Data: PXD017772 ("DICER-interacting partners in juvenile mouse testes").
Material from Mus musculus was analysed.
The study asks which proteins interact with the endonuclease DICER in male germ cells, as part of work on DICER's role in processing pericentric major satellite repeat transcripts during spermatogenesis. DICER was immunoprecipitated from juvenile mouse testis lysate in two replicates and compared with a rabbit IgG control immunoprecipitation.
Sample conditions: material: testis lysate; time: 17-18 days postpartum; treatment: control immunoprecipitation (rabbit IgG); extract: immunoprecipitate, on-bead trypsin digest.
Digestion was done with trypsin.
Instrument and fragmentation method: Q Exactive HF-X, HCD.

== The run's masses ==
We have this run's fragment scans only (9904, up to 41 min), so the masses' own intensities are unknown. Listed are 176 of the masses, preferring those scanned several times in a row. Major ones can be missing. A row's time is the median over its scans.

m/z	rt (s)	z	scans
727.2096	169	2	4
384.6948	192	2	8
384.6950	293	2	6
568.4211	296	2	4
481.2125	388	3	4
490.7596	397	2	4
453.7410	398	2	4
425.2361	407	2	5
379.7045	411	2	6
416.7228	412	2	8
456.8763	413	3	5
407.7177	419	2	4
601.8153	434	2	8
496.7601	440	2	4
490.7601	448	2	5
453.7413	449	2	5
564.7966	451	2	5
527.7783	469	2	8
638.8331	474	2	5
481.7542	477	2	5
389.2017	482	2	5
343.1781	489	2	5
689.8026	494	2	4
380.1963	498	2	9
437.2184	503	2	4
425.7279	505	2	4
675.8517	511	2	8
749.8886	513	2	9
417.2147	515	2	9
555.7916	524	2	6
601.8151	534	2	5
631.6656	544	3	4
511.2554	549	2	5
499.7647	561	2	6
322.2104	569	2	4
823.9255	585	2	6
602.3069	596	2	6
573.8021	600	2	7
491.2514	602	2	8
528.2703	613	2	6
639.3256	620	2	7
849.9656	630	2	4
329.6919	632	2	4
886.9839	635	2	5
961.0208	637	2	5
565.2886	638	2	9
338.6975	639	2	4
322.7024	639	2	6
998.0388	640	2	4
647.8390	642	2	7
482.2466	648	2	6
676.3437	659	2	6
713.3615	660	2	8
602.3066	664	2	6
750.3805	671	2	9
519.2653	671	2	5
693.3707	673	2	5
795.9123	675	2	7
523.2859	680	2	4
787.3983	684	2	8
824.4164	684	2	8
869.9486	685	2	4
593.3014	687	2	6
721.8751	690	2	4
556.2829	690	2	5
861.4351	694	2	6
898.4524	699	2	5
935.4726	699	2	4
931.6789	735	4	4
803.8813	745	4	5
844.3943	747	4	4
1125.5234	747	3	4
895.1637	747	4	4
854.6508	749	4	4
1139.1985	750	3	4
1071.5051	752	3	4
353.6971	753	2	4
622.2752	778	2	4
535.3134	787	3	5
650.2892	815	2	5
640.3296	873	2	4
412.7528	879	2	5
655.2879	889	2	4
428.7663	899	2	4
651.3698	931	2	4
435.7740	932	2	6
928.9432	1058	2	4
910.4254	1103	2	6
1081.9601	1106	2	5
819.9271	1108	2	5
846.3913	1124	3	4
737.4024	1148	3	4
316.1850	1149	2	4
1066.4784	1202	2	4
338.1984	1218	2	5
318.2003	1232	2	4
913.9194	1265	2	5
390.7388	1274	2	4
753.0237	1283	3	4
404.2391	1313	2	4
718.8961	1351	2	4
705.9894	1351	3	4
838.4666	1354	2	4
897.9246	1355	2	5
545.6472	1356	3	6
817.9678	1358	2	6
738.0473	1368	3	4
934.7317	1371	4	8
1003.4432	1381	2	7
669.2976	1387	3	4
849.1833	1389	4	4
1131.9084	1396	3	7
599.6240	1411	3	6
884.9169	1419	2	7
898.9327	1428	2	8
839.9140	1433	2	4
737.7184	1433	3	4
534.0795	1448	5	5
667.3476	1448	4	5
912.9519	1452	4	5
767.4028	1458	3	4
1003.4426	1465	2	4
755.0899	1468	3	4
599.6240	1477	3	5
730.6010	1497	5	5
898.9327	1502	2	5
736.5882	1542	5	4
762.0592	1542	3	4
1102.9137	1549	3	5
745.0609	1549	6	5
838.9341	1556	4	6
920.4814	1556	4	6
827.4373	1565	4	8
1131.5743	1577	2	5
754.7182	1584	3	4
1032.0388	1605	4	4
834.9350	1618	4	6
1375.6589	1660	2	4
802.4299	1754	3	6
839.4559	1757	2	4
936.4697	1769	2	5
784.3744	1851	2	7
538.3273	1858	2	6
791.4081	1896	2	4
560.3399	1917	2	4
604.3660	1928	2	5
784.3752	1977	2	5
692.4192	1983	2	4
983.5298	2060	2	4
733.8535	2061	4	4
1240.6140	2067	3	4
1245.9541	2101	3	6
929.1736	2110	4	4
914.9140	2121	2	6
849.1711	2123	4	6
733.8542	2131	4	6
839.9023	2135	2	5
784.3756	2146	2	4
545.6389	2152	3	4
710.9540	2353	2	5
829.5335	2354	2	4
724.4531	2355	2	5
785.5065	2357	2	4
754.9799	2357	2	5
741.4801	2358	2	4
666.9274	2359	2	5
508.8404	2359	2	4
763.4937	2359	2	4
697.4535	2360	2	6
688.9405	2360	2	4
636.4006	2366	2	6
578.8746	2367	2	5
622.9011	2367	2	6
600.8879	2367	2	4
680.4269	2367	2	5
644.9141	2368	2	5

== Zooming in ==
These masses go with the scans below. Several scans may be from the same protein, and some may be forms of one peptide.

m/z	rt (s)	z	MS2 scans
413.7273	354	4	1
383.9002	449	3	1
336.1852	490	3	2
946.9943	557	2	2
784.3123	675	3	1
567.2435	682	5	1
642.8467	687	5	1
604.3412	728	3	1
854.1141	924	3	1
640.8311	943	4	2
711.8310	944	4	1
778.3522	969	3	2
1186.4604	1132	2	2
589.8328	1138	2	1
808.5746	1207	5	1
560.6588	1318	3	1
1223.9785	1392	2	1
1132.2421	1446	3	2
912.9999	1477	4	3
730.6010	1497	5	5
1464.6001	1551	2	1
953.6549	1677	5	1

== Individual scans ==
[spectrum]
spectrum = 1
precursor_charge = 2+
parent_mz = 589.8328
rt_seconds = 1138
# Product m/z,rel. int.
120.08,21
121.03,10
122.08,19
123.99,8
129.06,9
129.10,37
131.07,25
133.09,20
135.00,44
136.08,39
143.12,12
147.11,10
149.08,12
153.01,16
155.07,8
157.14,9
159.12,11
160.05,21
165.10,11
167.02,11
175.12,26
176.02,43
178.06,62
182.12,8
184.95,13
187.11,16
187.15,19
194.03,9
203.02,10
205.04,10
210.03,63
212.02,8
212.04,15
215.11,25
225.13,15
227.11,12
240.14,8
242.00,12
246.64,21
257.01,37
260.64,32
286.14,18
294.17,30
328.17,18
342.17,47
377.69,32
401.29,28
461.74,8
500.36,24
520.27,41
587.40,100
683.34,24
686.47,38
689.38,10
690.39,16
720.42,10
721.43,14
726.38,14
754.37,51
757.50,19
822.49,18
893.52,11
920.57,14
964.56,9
Peak labels:
y1 +K	147.11
y6	721.43
y7 +T	822.49
y8 +A	893.52
y9 +A	964.56
b2 +VD	215.11
b3 +A	286.14
y1-H2O	129.10
a2	187.11
imm. F	120.08
Peptide call: VDAATAEKVFK, probability 0.45
From: Immunoglobulin G-binding protein G (spg, P06654, Streptococcus sp.), a common contaminant, if the peptide is right

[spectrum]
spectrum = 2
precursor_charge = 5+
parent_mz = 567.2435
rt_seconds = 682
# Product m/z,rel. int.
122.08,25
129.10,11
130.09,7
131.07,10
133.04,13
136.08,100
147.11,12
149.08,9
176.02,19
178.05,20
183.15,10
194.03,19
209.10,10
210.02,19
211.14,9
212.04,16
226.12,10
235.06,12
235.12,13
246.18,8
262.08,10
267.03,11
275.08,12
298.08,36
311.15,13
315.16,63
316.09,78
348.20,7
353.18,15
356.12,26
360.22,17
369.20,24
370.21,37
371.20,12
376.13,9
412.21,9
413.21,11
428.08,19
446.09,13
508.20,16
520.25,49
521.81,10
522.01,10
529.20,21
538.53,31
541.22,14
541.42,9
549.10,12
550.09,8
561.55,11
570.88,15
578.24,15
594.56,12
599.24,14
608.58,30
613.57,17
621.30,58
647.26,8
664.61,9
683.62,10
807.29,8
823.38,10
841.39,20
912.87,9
Peak labels:
y1 +K	147.11
y2 +V	246.18
y3 +N	360.22
y4 +C(+57.02)	520.25
y5 +T	621.30
y5++	311.15
y7 +GY	841.39
b2 +LP	211.14
b3 +H	348.20
b14+++	608.58
b16+++ +PA	664.61
b17+++ +G	683.62
y1-H2O	129.10
y1-NH3	130.09
y7-H2O	823.38
a2	183.15
int(PAG)	226.12
int(TC(+57.02)N)	376.13
imm. C(cam)	133.04
imm. Y	136.08
Peptide call: LPHAVC(+57.02)C(+57.02)EDRQHC(+57.02)C(+57.02)PAGYTC(+57.02)NVK, probability 0.90
From: Progranulin (Grn, P28798)

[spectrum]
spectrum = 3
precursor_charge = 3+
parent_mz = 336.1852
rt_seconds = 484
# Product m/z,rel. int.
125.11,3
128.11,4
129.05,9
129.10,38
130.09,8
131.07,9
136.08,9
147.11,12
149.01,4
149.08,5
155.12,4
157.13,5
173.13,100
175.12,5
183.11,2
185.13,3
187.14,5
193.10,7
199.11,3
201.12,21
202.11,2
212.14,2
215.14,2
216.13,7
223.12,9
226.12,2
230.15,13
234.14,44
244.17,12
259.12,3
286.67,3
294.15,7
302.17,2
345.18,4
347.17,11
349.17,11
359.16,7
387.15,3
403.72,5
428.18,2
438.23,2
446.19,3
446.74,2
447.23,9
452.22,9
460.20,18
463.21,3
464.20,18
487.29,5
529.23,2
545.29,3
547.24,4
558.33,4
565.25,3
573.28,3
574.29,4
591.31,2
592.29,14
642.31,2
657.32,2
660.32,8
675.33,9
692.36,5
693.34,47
Peak labels:
y1 +K	147.11
y2 +S	234.14
y3 +N(+0.98)	349.17
y4 +D	464.20
y5 +K	592.29
y6 +T	693.34
y6++	347.17
y7++ +I	403.72
y8++ +S	447.23
b2 +LS	201.12
y1-H2O	129.10
y1-NH3	130.09
y2-H2O	216.13
y4-H2O	446.19
y5-H2O	574.29
y6-H2O	675.33
y8-H2O++	438.23
b2-H2O	183.11
a2	173.13
int(IT-CO)	187.14
int(TK-H2O)	212.14
int(IT)	215.14
int(TK)	230.15
int(SIT)	302.17
int(TKD)	345.18
int(KDN(+0.98))	359.16
int(TKDN(+0.98))	460.20
Peptide call: LSITKDN(+0.98)SK, probability 0.99
From: CP1-10 heavy chain variable region (CP1-10VH, B5UB62)

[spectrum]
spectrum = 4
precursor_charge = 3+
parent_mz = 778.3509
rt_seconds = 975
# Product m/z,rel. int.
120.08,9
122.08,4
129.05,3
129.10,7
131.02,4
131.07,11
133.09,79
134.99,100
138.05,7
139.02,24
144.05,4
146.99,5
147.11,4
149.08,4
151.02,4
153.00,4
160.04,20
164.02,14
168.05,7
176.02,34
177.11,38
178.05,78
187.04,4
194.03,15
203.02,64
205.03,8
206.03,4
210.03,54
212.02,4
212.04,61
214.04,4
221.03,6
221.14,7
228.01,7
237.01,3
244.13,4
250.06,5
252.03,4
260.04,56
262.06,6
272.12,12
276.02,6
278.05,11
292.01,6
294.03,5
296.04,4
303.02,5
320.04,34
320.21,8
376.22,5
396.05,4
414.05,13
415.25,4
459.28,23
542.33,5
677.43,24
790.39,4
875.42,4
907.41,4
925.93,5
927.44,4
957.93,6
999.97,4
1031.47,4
Peak labels:
y1 +K	147.11
y3 +TQ	376.22
y6 +NHY	790.39
y7 +H	927.44
y15++	907.41
y16++ +T	957.93
y17++ +F	1031.47
b3 +GDV	272.12
y1-H2O	129.10
y15-CH4SO++	875.42
y16-CH4SO++	925.93
a3	244.13
imm. F	120.08
Peptide call: GDVFTCSVM(+15.99)HEALHNHYTQK, probability 0.65

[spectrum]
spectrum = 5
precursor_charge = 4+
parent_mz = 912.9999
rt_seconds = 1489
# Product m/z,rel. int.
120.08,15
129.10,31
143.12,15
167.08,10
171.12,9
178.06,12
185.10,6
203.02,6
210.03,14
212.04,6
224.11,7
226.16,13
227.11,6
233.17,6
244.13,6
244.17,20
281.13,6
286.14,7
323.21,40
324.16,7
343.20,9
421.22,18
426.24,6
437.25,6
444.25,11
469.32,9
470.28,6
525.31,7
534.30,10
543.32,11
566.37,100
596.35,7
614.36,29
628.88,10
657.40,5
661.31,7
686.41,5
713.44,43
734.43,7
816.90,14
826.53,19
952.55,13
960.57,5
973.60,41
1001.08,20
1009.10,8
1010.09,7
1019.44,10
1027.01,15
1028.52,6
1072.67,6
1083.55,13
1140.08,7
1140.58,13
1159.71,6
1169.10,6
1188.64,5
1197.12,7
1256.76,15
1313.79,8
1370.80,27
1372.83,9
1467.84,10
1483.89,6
Peak labels:
y2 +PK	244.17
y4 +PK	469.32
y5 +P	566.37
y6 +F	713.44
y7 +I	826.53
y8 +F	973.60
y9 +V	1072.67
y10 +S	1159.71
y11 +P	1256.76
y11++	628.88
y14 +LGG	1483.89
b12++	657.40
b13 +G	1370.80
y1-H2O	129.10
y2-H2O	226.16
int(LG-CO)	143.12
int(PS-H2O)	167.08
int(LG)	171.12
int(PS)	185.10
int(EP)	227.11
int(PST)	286.14
int(PKP)	323.21
int(FPPK)	470.28
imm. F	120.08
Peptide call: IEPRIPKPSTPPGSSC(+57.02)PPGN(-17.03)ILGGPSVFIFPPKPK, probability 0.30
From: Ig gamma-3 chain C region (P03987), if the peptide is right

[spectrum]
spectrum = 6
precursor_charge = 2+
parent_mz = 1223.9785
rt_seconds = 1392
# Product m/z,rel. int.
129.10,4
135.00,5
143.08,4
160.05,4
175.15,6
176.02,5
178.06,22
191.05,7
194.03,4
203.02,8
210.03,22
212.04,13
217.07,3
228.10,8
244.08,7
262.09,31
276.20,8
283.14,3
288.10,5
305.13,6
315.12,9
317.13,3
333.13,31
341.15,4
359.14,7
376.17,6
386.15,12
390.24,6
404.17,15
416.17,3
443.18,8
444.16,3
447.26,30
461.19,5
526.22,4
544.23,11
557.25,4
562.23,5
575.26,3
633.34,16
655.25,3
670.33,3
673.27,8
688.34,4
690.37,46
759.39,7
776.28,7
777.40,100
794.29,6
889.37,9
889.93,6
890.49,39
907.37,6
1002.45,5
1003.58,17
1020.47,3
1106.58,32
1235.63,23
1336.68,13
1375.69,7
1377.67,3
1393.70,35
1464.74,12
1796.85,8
Peak labels: no assignments
Peptide call: unknown

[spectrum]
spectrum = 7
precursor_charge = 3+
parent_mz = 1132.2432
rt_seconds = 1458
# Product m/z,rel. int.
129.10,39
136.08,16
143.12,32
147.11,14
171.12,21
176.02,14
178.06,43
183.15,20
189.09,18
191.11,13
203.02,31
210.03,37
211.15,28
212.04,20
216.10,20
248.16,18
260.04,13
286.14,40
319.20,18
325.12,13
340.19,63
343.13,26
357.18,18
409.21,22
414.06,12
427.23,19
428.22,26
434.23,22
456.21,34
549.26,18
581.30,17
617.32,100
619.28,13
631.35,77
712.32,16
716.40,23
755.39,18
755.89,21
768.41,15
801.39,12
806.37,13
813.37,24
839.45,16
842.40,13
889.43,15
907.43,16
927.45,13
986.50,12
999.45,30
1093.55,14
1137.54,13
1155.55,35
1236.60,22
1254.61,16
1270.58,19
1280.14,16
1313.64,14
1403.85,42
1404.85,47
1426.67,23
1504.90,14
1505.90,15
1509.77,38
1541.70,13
Peak labels: no assignments
Peptide call: no confident match

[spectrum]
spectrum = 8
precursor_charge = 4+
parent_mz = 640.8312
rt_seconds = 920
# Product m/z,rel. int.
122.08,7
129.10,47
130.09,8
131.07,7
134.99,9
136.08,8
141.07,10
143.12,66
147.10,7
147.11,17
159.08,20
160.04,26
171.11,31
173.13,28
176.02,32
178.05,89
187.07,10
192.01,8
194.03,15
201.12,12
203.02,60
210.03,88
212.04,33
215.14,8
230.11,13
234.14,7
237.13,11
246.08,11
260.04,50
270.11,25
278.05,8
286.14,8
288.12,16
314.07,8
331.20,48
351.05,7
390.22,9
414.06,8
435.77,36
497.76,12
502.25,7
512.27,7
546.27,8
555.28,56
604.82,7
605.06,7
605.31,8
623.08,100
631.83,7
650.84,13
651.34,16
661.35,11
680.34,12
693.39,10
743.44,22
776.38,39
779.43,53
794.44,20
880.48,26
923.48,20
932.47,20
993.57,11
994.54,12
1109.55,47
Peak labels:
y1 +K	147.11
y2 +S	234.14
y3 +P	331.20
y6 +TTQ	661.35
y7 +D	776.38
y9 +GV	932.47
b2 +TV	201.12
b12++	650.84
y1-H2O	129.10
y1-NH3	130.09
a2	173.13
b12++ isotope	651.34
Peptide call: TVKVNWKADGNSVTQGVDTTQPSK, probability 0.90

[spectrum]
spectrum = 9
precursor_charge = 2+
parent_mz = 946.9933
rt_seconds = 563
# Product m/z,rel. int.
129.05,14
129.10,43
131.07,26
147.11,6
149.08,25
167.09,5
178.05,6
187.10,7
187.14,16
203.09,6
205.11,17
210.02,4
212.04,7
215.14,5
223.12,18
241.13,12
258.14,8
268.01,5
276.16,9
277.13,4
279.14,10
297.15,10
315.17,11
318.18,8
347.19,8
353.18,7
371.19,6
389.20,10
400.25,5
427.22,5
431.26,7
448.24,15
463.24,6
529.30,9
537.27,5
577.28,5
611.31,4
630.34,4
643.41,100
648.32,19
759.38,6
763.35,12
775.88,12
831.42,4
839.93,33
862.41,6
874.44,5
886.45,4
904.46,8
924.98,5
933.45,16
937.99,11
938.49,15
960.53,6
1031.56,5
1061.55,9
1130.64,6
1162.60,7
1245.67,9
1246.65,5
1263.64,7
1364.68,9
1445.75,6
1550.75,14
Peak labels:
y1 +K	147.11
y2 +E	276.16
y3 +A	347.19
y4 +T	448.24
y5 +E	577.28
y6 +A	648.32
y7 +D	763.35
y8 +V	862.41
y9 +A	933.45
y10 +K	1061.55
y11 +T	1162.60
y12 +T	1263.64
y13 +T	1364.68
y15 +GE	1550.75
y15++	775.88
y16++ +K	839.93
b2 +TL	215.14
b4 +KG	400.25
b5 +E	529.30
b6 +T	630.34
b9 +TTK	960.53
b10 +A	1031.56
b11 +V	1130.64
b12 +D	1245.67
b14 +AE	1445.75
y1-H2O	129.10
y2-H2O	258.14
y16-NH3++	831.42
a2	187.14
prec-H2O++	937.99
prec-NH3++	938.49
int(KGE-H2O)	297.15
int(KGE)	315.17
Peptide call: TLKGETTTKAVDAETAEK, probability 0.99
From: Immunoglobulin G-binding protein G (spg, P06654, Streptococcus sp.), a common contaminant

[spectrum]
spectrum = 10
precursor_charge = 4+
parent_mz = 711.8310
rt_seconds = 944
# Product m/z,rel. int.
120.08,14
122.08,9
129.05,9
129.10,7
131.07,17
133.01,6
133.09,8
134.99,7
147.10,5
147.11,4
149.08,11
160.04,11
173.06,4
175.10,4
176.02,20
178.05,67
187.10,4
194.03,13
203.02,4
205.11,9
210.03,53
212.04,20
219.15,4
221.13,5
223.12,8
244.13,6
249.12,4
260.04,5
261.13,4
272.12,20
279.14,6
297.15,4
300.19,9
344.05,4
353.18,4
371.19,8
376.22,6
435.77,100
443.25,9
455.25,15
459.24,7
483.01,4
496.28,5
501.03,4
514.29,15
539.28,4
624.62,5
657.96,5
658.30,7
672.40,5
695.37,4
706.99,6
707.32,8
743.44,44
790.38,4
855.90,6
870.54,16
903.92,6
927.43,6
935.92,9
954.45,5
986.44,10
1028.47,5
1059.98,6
Peak labels:
y1 +K	147.11
y3 +TQ	376.22
y4 +Y	539.28
y6 +NH	790.38
y9+++ +ALH	371.19
y1-H2O	129.10
a3	443.25
prec-H2O++++	707.32
imm. F	120.08
Peptide call: WQRGDVFTC(+57.02)SVMHEALHNHYTQK, probability 0.75

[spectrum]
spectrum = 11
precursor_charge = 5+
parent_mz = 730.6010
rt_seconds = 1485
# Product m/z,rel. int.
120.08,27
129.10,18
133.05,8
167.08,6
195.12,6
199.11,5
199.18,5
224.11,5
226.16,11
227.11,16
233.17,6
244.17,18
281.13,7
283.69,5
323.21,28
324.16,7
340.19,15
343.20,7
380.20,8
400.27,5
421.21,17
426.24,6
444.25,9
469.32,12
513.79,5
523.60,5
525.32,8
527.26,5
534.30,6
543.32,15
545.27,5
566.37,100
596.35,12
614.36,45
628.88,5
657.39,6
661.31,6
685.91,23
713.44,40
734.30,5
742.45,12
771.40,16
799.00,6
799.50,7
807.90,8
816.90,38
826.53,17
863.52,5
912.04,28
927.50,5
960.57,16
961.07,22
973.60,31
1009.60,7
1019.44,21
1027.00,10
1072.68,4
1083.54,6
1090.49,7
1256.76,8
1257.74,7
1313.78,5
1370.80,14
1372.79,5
Peak labels: no assignments
Peptide call: unknown

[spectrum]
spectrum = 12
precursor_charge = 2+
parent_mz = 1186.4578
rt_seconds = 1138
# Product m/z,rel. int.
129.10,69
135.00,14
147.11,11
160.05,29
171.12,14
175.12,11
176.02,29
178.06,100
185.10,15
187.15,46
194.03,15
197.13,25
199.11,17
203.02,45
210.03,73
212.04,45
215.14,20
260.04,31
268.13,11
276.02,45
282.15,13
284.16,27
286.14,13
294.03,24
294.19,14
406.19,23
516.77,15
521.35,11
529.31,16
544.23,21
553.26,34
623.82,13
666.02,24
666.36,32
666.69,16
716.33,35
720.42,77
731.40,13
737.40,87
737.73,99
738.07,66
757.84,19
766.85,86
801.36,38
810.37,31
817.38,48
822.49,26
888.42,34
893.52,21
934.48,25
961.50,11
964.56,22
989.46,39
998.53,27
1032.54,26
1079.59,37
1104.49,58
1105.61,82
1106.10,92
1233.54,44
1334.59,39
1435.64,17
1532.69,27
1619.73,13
Peak labels: no assignments
Peptide call: unidentified

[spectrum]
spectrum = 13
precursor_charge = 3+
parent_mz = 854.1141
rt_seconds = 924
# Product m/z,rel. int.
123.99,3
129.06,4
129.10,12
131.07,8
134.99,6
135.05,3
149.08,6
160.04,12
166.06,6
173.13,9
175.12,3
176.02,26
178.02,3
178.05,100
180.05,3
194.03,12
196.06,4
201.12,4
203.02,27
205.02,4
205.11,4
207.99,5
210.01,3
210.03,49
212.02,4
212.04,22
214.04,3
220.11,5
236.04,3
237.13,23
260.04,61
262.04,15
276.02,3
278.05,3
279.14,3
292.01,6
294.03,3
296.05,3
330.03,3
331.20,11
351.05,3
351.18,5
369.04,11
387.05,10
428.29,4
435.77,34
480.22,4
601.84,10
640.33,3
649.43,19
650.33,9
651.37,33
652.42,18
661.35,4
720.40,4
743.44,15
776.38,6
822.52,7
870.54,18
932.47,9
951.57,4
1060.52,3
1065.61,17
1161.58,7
The same neutral mass as scan 8, in a different charge state and at about the same time. Recurring here: that scan's b2, y3, y6, y7 and y9.
Peak labels:
y3 +PSK	331.20
y6 +TTQ	661.35
y7 +D	776.38
y9 +GV	932.47
y10 +Q	1060.52
y11 +T	1161.58
b2 +TV	201.12
b4 +KV	428.29
y1-H2O	129.10
a2	173.13
Peptide call: TVKVNWKADGNSVTQGVDTTQPSK, probability 0.90

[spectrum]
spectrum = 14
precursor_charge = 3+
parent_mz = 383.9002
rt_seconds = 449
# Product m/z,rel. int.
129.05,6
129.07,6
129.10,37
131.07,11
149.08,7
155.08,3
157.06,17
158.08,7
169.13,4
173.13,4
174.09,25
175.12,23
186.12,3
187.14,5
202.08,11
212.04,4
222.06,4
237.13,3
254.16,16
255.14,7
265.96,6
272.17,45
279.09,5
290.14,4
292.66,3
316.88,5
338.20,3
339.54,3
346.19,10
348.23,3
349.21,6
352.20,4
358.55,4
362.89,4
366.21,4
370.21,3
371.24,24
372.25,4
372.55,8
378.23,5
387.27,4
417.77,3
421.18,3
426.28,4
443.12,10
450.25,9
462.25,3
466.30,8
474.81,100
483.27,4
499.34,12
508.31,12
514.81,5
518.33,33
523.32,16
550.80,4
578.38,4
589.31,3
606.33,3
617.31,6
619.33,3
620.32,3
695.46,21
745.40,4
Peak labels:
y1 +R	175.12
y2 +P	272.17
y3 +V	371.24
y3++	186.12
y4 +K	499.34
y6 +PV	695.46
y6++	348.23
y7++ +R	426.28
y8++ +P	474.81
y8+++	316.88
y9++ +S	518.33
b2 +NS	202.08
y2-H2O	254.16
y2-NH3	255.14
y7-NH3++	417.77
y8-NH3++	466.30
a2	174.09
prec-NH3+++	378.23
int(PRPVK)	578.38
Peptide call: NSPRPVKVPR, probability 0.99
From: Mitogen-activated protein kinase kinase kinase 4 (Map3k4, O08648)

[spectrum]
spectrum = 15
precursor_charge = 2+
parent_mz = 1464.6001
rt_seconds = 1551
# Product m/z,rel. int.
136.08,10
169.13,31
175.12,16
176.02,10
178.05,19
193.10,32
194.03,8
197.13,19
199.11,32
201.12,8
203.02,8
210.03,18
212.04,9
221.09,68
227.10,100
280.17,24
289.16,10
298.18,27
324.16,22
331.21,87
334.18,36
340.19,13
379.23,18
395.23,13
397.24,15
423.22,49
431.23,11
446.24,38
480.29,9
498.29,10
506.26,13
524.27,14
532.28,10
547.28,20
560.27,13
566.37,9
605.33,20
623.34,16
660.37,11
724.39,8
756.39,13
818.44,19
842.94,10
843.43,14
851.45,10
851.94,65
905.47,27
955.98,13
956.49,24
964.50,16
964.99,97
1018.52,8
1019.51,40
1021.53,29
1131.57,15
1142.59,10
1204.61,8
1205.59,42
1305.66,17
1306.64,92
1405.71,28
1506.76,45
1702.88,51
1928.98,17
Peak labels: no assignments
Peptide call: unassigned

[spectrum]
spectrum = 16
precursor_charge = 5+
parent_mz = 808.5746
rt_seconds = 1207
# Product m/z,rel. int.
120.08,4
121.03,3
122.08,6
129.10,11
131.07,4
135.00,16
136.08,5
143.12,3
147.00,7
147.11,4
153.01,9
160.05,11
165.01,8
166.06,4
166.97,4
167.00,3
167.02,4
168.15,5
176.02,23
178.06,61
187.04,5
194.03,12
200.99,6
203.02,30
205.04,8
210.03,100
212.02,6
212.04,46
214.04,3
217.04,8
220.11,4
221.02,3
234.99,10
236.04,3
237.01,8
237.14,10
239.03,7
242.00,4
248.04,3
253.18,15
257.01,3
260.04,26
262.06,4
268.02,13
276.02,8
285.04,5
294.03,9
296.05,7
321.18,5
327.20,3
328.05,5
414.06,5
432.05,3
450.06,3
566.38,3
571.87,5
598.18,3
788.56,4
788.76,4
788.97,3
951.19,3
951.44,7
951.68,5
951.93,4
Peak labels: no assignments
Peptide call: unknown

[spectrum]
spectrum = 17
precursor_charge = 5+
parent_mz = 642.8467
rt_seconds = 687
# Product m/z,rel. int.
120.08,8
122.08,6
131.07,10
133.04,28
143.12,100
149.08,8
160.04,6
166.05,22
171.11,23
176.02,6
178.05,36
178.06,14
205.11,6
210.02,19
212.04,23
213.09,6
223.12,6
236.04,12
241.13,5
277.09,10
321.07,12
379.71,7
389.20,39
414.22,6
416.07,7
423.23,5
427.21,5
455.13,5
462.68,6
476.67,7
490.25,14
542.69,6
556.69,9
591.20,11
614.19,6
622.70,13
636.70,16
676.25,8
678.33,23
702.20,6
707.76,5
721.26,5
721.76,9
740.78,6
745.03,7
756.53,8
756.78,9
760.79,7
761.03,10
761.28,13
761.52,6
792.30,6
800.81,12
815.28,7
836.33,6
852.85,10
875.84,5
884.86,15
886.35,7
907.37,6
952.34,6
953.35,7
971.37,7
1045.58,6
Peak labels:
y1 +M(+15.99)	166.05
y3 +C(+57.02)E	455.13
y13++	800.81
y14++ +A	836.33
y15++ +P	884.86
b2 +AV	171.11
b11++	721.76
y2-H2O	277.09
y13-NH3++	792.30
b12-H2O++	761.28
a2	143.12
imm. F	120.08
imm. C(cam)	133.04
Peptide call: AVC(+57.02)C(+57.02)EDHIHC(+57.02)C(+57.02)PAGFQC(+57.02)HTEKGTC(+57.02)EM(+15.99), probability 0.90
From: Progranulin (Grn, P28798)

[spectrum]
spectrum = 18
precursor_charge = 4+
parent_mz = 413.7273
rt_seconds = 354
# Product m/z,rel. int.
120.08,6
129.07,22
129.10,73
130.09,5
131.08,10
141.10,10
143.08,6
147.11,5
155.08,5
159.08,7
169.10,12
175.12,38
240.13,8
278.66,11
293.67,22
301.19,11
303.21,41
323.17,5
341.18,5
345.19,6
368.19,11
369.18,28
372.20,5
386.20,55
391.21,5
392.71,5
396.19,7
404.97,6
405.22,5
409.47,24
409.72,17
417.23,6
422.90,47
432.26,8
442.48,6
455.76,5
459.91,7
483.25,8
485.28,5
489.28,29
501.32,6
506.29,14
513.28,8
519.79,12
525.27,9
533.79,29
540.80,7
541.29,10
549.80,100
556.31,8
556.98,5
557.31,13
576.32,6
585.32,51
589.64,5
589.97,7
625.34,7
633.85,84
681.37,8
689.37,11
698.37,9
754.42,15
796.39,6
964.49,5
Peak labels:
y1 +R	175.12
y2 +K	303.21
y3 +E	432.26
y4 +G	489.28
y5++ +P	293.67
y7 +PA	754.42
y8++ +R	455.76
y9++ +T	506.29
y10++ +S	549.80
y11++ +A	585.32
y12++ +P	633.85
y12+++	422.90
y13++ +E	698.37
b4	386.20
b5 +P	483.25
b11++	533.79
y10-H2O++	540.80
y10-NH3++	541.29
y11-H2O++	576.32
y12-NH3++	625.34
y13-H2O++	689.37
b2-NH3	169.10
b3-NH3	240.13
b3-H2O++	120.08
b4-H2O	368.19
b4-NH3	369.18
b11-NH3++	525.27
prec-NH3++++	409.47
int(GA)	129.07
int(AS-CO)	131.08
int(PG)	155.08
int(AS)	159.08
int(PAPG)	323.17
int(STR)	345.19
int(PASTR)	513.28
prec-NH3++++ isotope	409.72
Peptide call: KGAEPASTRPAPGEKR, probability 0.99
From: Zinc finger and SCAN domain-containing protein 21 (Zscan21, Q07231)

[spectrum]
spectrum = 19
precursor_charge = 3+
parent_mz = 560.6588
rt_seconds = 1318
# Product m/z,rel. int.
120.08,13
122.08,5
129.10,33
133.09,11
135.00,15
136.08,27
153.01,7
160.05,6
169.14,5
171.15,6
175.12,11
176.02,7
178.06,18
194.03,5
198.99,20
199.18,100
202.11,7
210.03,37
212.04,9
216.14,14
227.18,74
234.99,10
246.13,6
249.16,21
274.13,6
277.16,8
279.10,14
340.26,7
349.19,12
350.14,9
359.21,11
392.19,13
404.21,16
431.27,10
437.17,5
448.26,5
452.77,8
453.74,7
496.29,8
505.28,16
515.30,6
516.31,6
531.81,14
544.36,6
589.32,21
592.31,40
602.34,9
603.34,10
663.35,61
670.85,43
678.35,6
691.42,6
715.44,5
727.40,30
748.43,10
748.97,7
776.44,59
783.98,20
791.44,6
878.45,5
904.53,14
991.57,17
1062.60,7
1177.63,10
Peak labels:
y1 +R	175.12
y3 +SS	349.19
y4 +V	448.26
y5 +G	505.28
y6 +S	592.31
y7 +A	663.35
y8 +L	776.44
y12	1177.63
y12++	589.32
y13++ +Y	670.85
y14++ +I	727.40
b2 +LL	227.18
b3 +I	340.26
b7	748.43
b8 +R	904.53
b8++	452.77
a2	199.18
int(IY-CO)	249.16
int(IY)	277.16
imm. Y	136.08
Peptide call: LLIYSASRLASGVSSR, probability 0.75

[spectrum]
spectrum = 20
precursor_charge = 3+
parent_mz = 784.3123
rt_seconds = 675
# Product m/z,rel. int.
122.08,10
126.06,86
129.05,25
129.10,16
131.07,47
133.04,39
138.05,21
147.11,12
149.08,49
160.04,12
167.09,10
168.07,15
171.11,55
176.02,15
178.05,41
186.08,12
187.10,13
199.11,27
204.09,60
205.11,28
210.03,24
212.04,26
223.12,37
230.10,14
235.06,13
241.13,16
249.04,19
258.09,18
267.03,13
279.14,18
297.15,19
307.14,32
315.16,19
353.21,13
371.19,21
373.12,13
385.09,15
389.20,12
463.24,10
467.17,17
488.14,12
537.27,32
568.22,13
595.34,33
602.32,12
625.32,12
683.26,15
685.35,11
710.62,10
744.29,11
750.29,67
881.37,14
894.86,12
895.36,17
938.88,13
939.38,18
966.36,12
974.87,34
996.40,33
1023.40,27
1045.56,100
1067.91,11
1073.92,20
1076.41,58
Peak labels:
y1 +K	147.11
y2 +C(+57.02)	307.14
y3 +C(+57.02)	467.17
y4 +T	568.22
y14++	894.86
y15++ +C(+57.02)	974.87
y16++ +P	1023.40
y17++ +T	1073.92
y1-H2O	129.10
y15-NH3++	966.36
imm. C(cam)	133.04
y14++ isotope	895.36
Peptide call: SDTPC(+57.02)DDFTRC(+57.02)PTNNTC(+57.02)C(+57.02)K at M+2, probability 0.90
From: Progranulin (Grn, P28798)

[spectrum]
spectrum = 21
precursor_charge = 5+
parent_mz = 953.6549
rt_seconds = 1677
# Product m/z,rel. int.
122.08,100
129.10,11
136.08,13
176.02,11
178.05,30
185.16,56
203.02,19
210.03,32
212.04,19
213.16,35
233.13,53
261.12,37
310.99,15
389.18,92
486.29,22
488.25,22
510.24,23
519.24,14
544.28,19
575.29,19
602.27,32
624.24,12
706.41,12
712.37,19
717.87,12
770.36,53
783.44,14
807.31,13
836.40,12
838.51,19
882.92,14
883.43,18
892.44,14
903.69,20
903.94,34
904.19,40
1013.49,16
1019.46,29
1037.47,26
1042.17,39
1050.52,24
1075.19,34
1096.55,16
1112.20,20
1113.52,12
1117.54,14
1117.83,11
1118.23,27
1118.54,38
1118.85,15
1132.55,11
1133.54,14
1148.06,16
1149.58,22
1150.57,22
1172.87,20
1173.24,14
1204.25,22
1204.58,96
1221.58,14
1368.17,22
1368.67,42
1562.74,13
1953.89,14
Peak labels: no assignments
Peptide call: none found

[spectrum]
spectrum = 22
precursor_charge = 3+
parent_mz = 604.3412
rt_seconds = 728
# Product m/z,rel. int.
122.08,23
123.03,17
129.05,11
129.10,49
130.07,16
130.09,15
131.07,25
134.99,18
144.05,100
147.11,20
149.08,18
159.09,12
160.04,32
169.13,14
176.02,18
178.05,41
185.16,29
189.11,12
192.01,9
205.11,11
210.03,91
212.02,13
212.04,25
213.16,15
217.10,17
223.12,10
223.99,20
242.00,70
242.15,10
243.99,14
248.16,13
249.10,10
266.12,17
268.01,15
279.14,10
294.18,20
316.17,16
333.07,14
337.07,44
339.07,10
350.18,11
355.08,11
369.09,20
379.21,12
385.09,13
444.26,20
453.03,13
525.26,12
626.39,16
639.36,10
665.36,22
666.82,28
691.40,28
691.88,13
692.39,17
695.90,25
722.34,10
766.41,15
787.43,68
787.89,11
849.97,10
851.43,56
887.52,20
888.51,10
Peak labels:
y1 +K	147.11
y2 +T	248.16
y6	691.40
y8 +PV	887.52
y8++	444.26
y12++	691.88
b2 +LC	217.10
b3 +V	316.17
y1-H2O	129.10
y1-NH3	130.09
a2	189.11
Peptide call: LCVLHEKTPVSEKVTK, probability 0.90
From: Albumin (ALB, P02769, Bos taurus), a common contaminant

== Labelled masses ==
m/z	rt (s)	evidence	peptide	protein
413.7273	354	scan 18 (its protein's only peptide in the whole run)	KGAEPASTRPAPGEKR	Zscan21 (rests on one peptide)
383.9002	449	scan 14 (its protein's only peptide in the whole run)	NSPRPVKVPR	Map3k4 (rests on one peptide)
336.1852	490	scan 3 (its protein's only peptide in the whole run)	LSITKDN(+0.98)SK	CP1-10VH (rests on one peptide)
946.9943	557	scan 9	TLKGETTTKAVDAETAEK	spg of Streptococcus sp., a contaminant
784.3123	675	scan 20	SDTPC(+57.02)DDFTRC(+57.02)PTNNTC(+57.02)C(+57.02)K at M+2	Grn
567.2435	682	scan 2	LPHAVC(+57.02)C(+57.02)EDRQHC(+57.02)C(+57.02)PAGYTC(+57.02)NVK	Grn
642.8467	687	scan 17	AVC(+57.02)C(+57.02)EDHIHC(+57.02)C(+57.02)PAGFQC(+57.02)HTEKGTC(+57.02)EM(+15.99)	Grn
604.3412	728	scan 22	LCVLHEKTPVSEKVTK	ALB of Bos taurus, a contaminant
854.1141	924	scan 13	TVKVNWKADGNSVTQGVDTTQPSK	-
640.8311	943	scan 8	TVKVNWKADGNSVTQGVDTTQPSK	-
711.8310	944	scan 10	WQRGDVFTC(+57.02)SVMHEALHNHYTQK (uncertain)	-
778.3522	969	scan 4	GDVFTCSVM(+15.99)HEALHNHYTQK (uncertain)	-
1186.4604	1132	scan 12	unlabelled	-
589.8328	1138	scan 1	VDAATAEKVFK (only a guess)	spg of Streptococcus sp., a contaminant, if the peptide is right
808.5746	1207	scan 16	unlabelled	-
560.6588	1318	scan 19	LLIYSASRLASGVSSR (uncertain)	-
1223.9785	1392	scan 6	unlabelled	-
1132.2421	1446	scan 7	unlabelled	-
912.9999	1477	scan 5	IEPRIPKPSTPPGSSC(+57.02)PPGN(-17.03)ILGGPSVFIFPPKPK (only a guess)	Ig gamma-3 chain C region (P03987), if the peptide is right
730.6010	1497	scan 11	unlabelled	-
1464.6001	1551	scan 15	unlabelled	-
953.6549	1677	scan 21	unlabelled	-

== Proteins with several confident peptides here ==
- Scans 2, 17 and 20: 3 peptides of Progranulin (Grn, P28798). These scans cover residues 310-335, 360-378 and 467-489 of its 589 residues.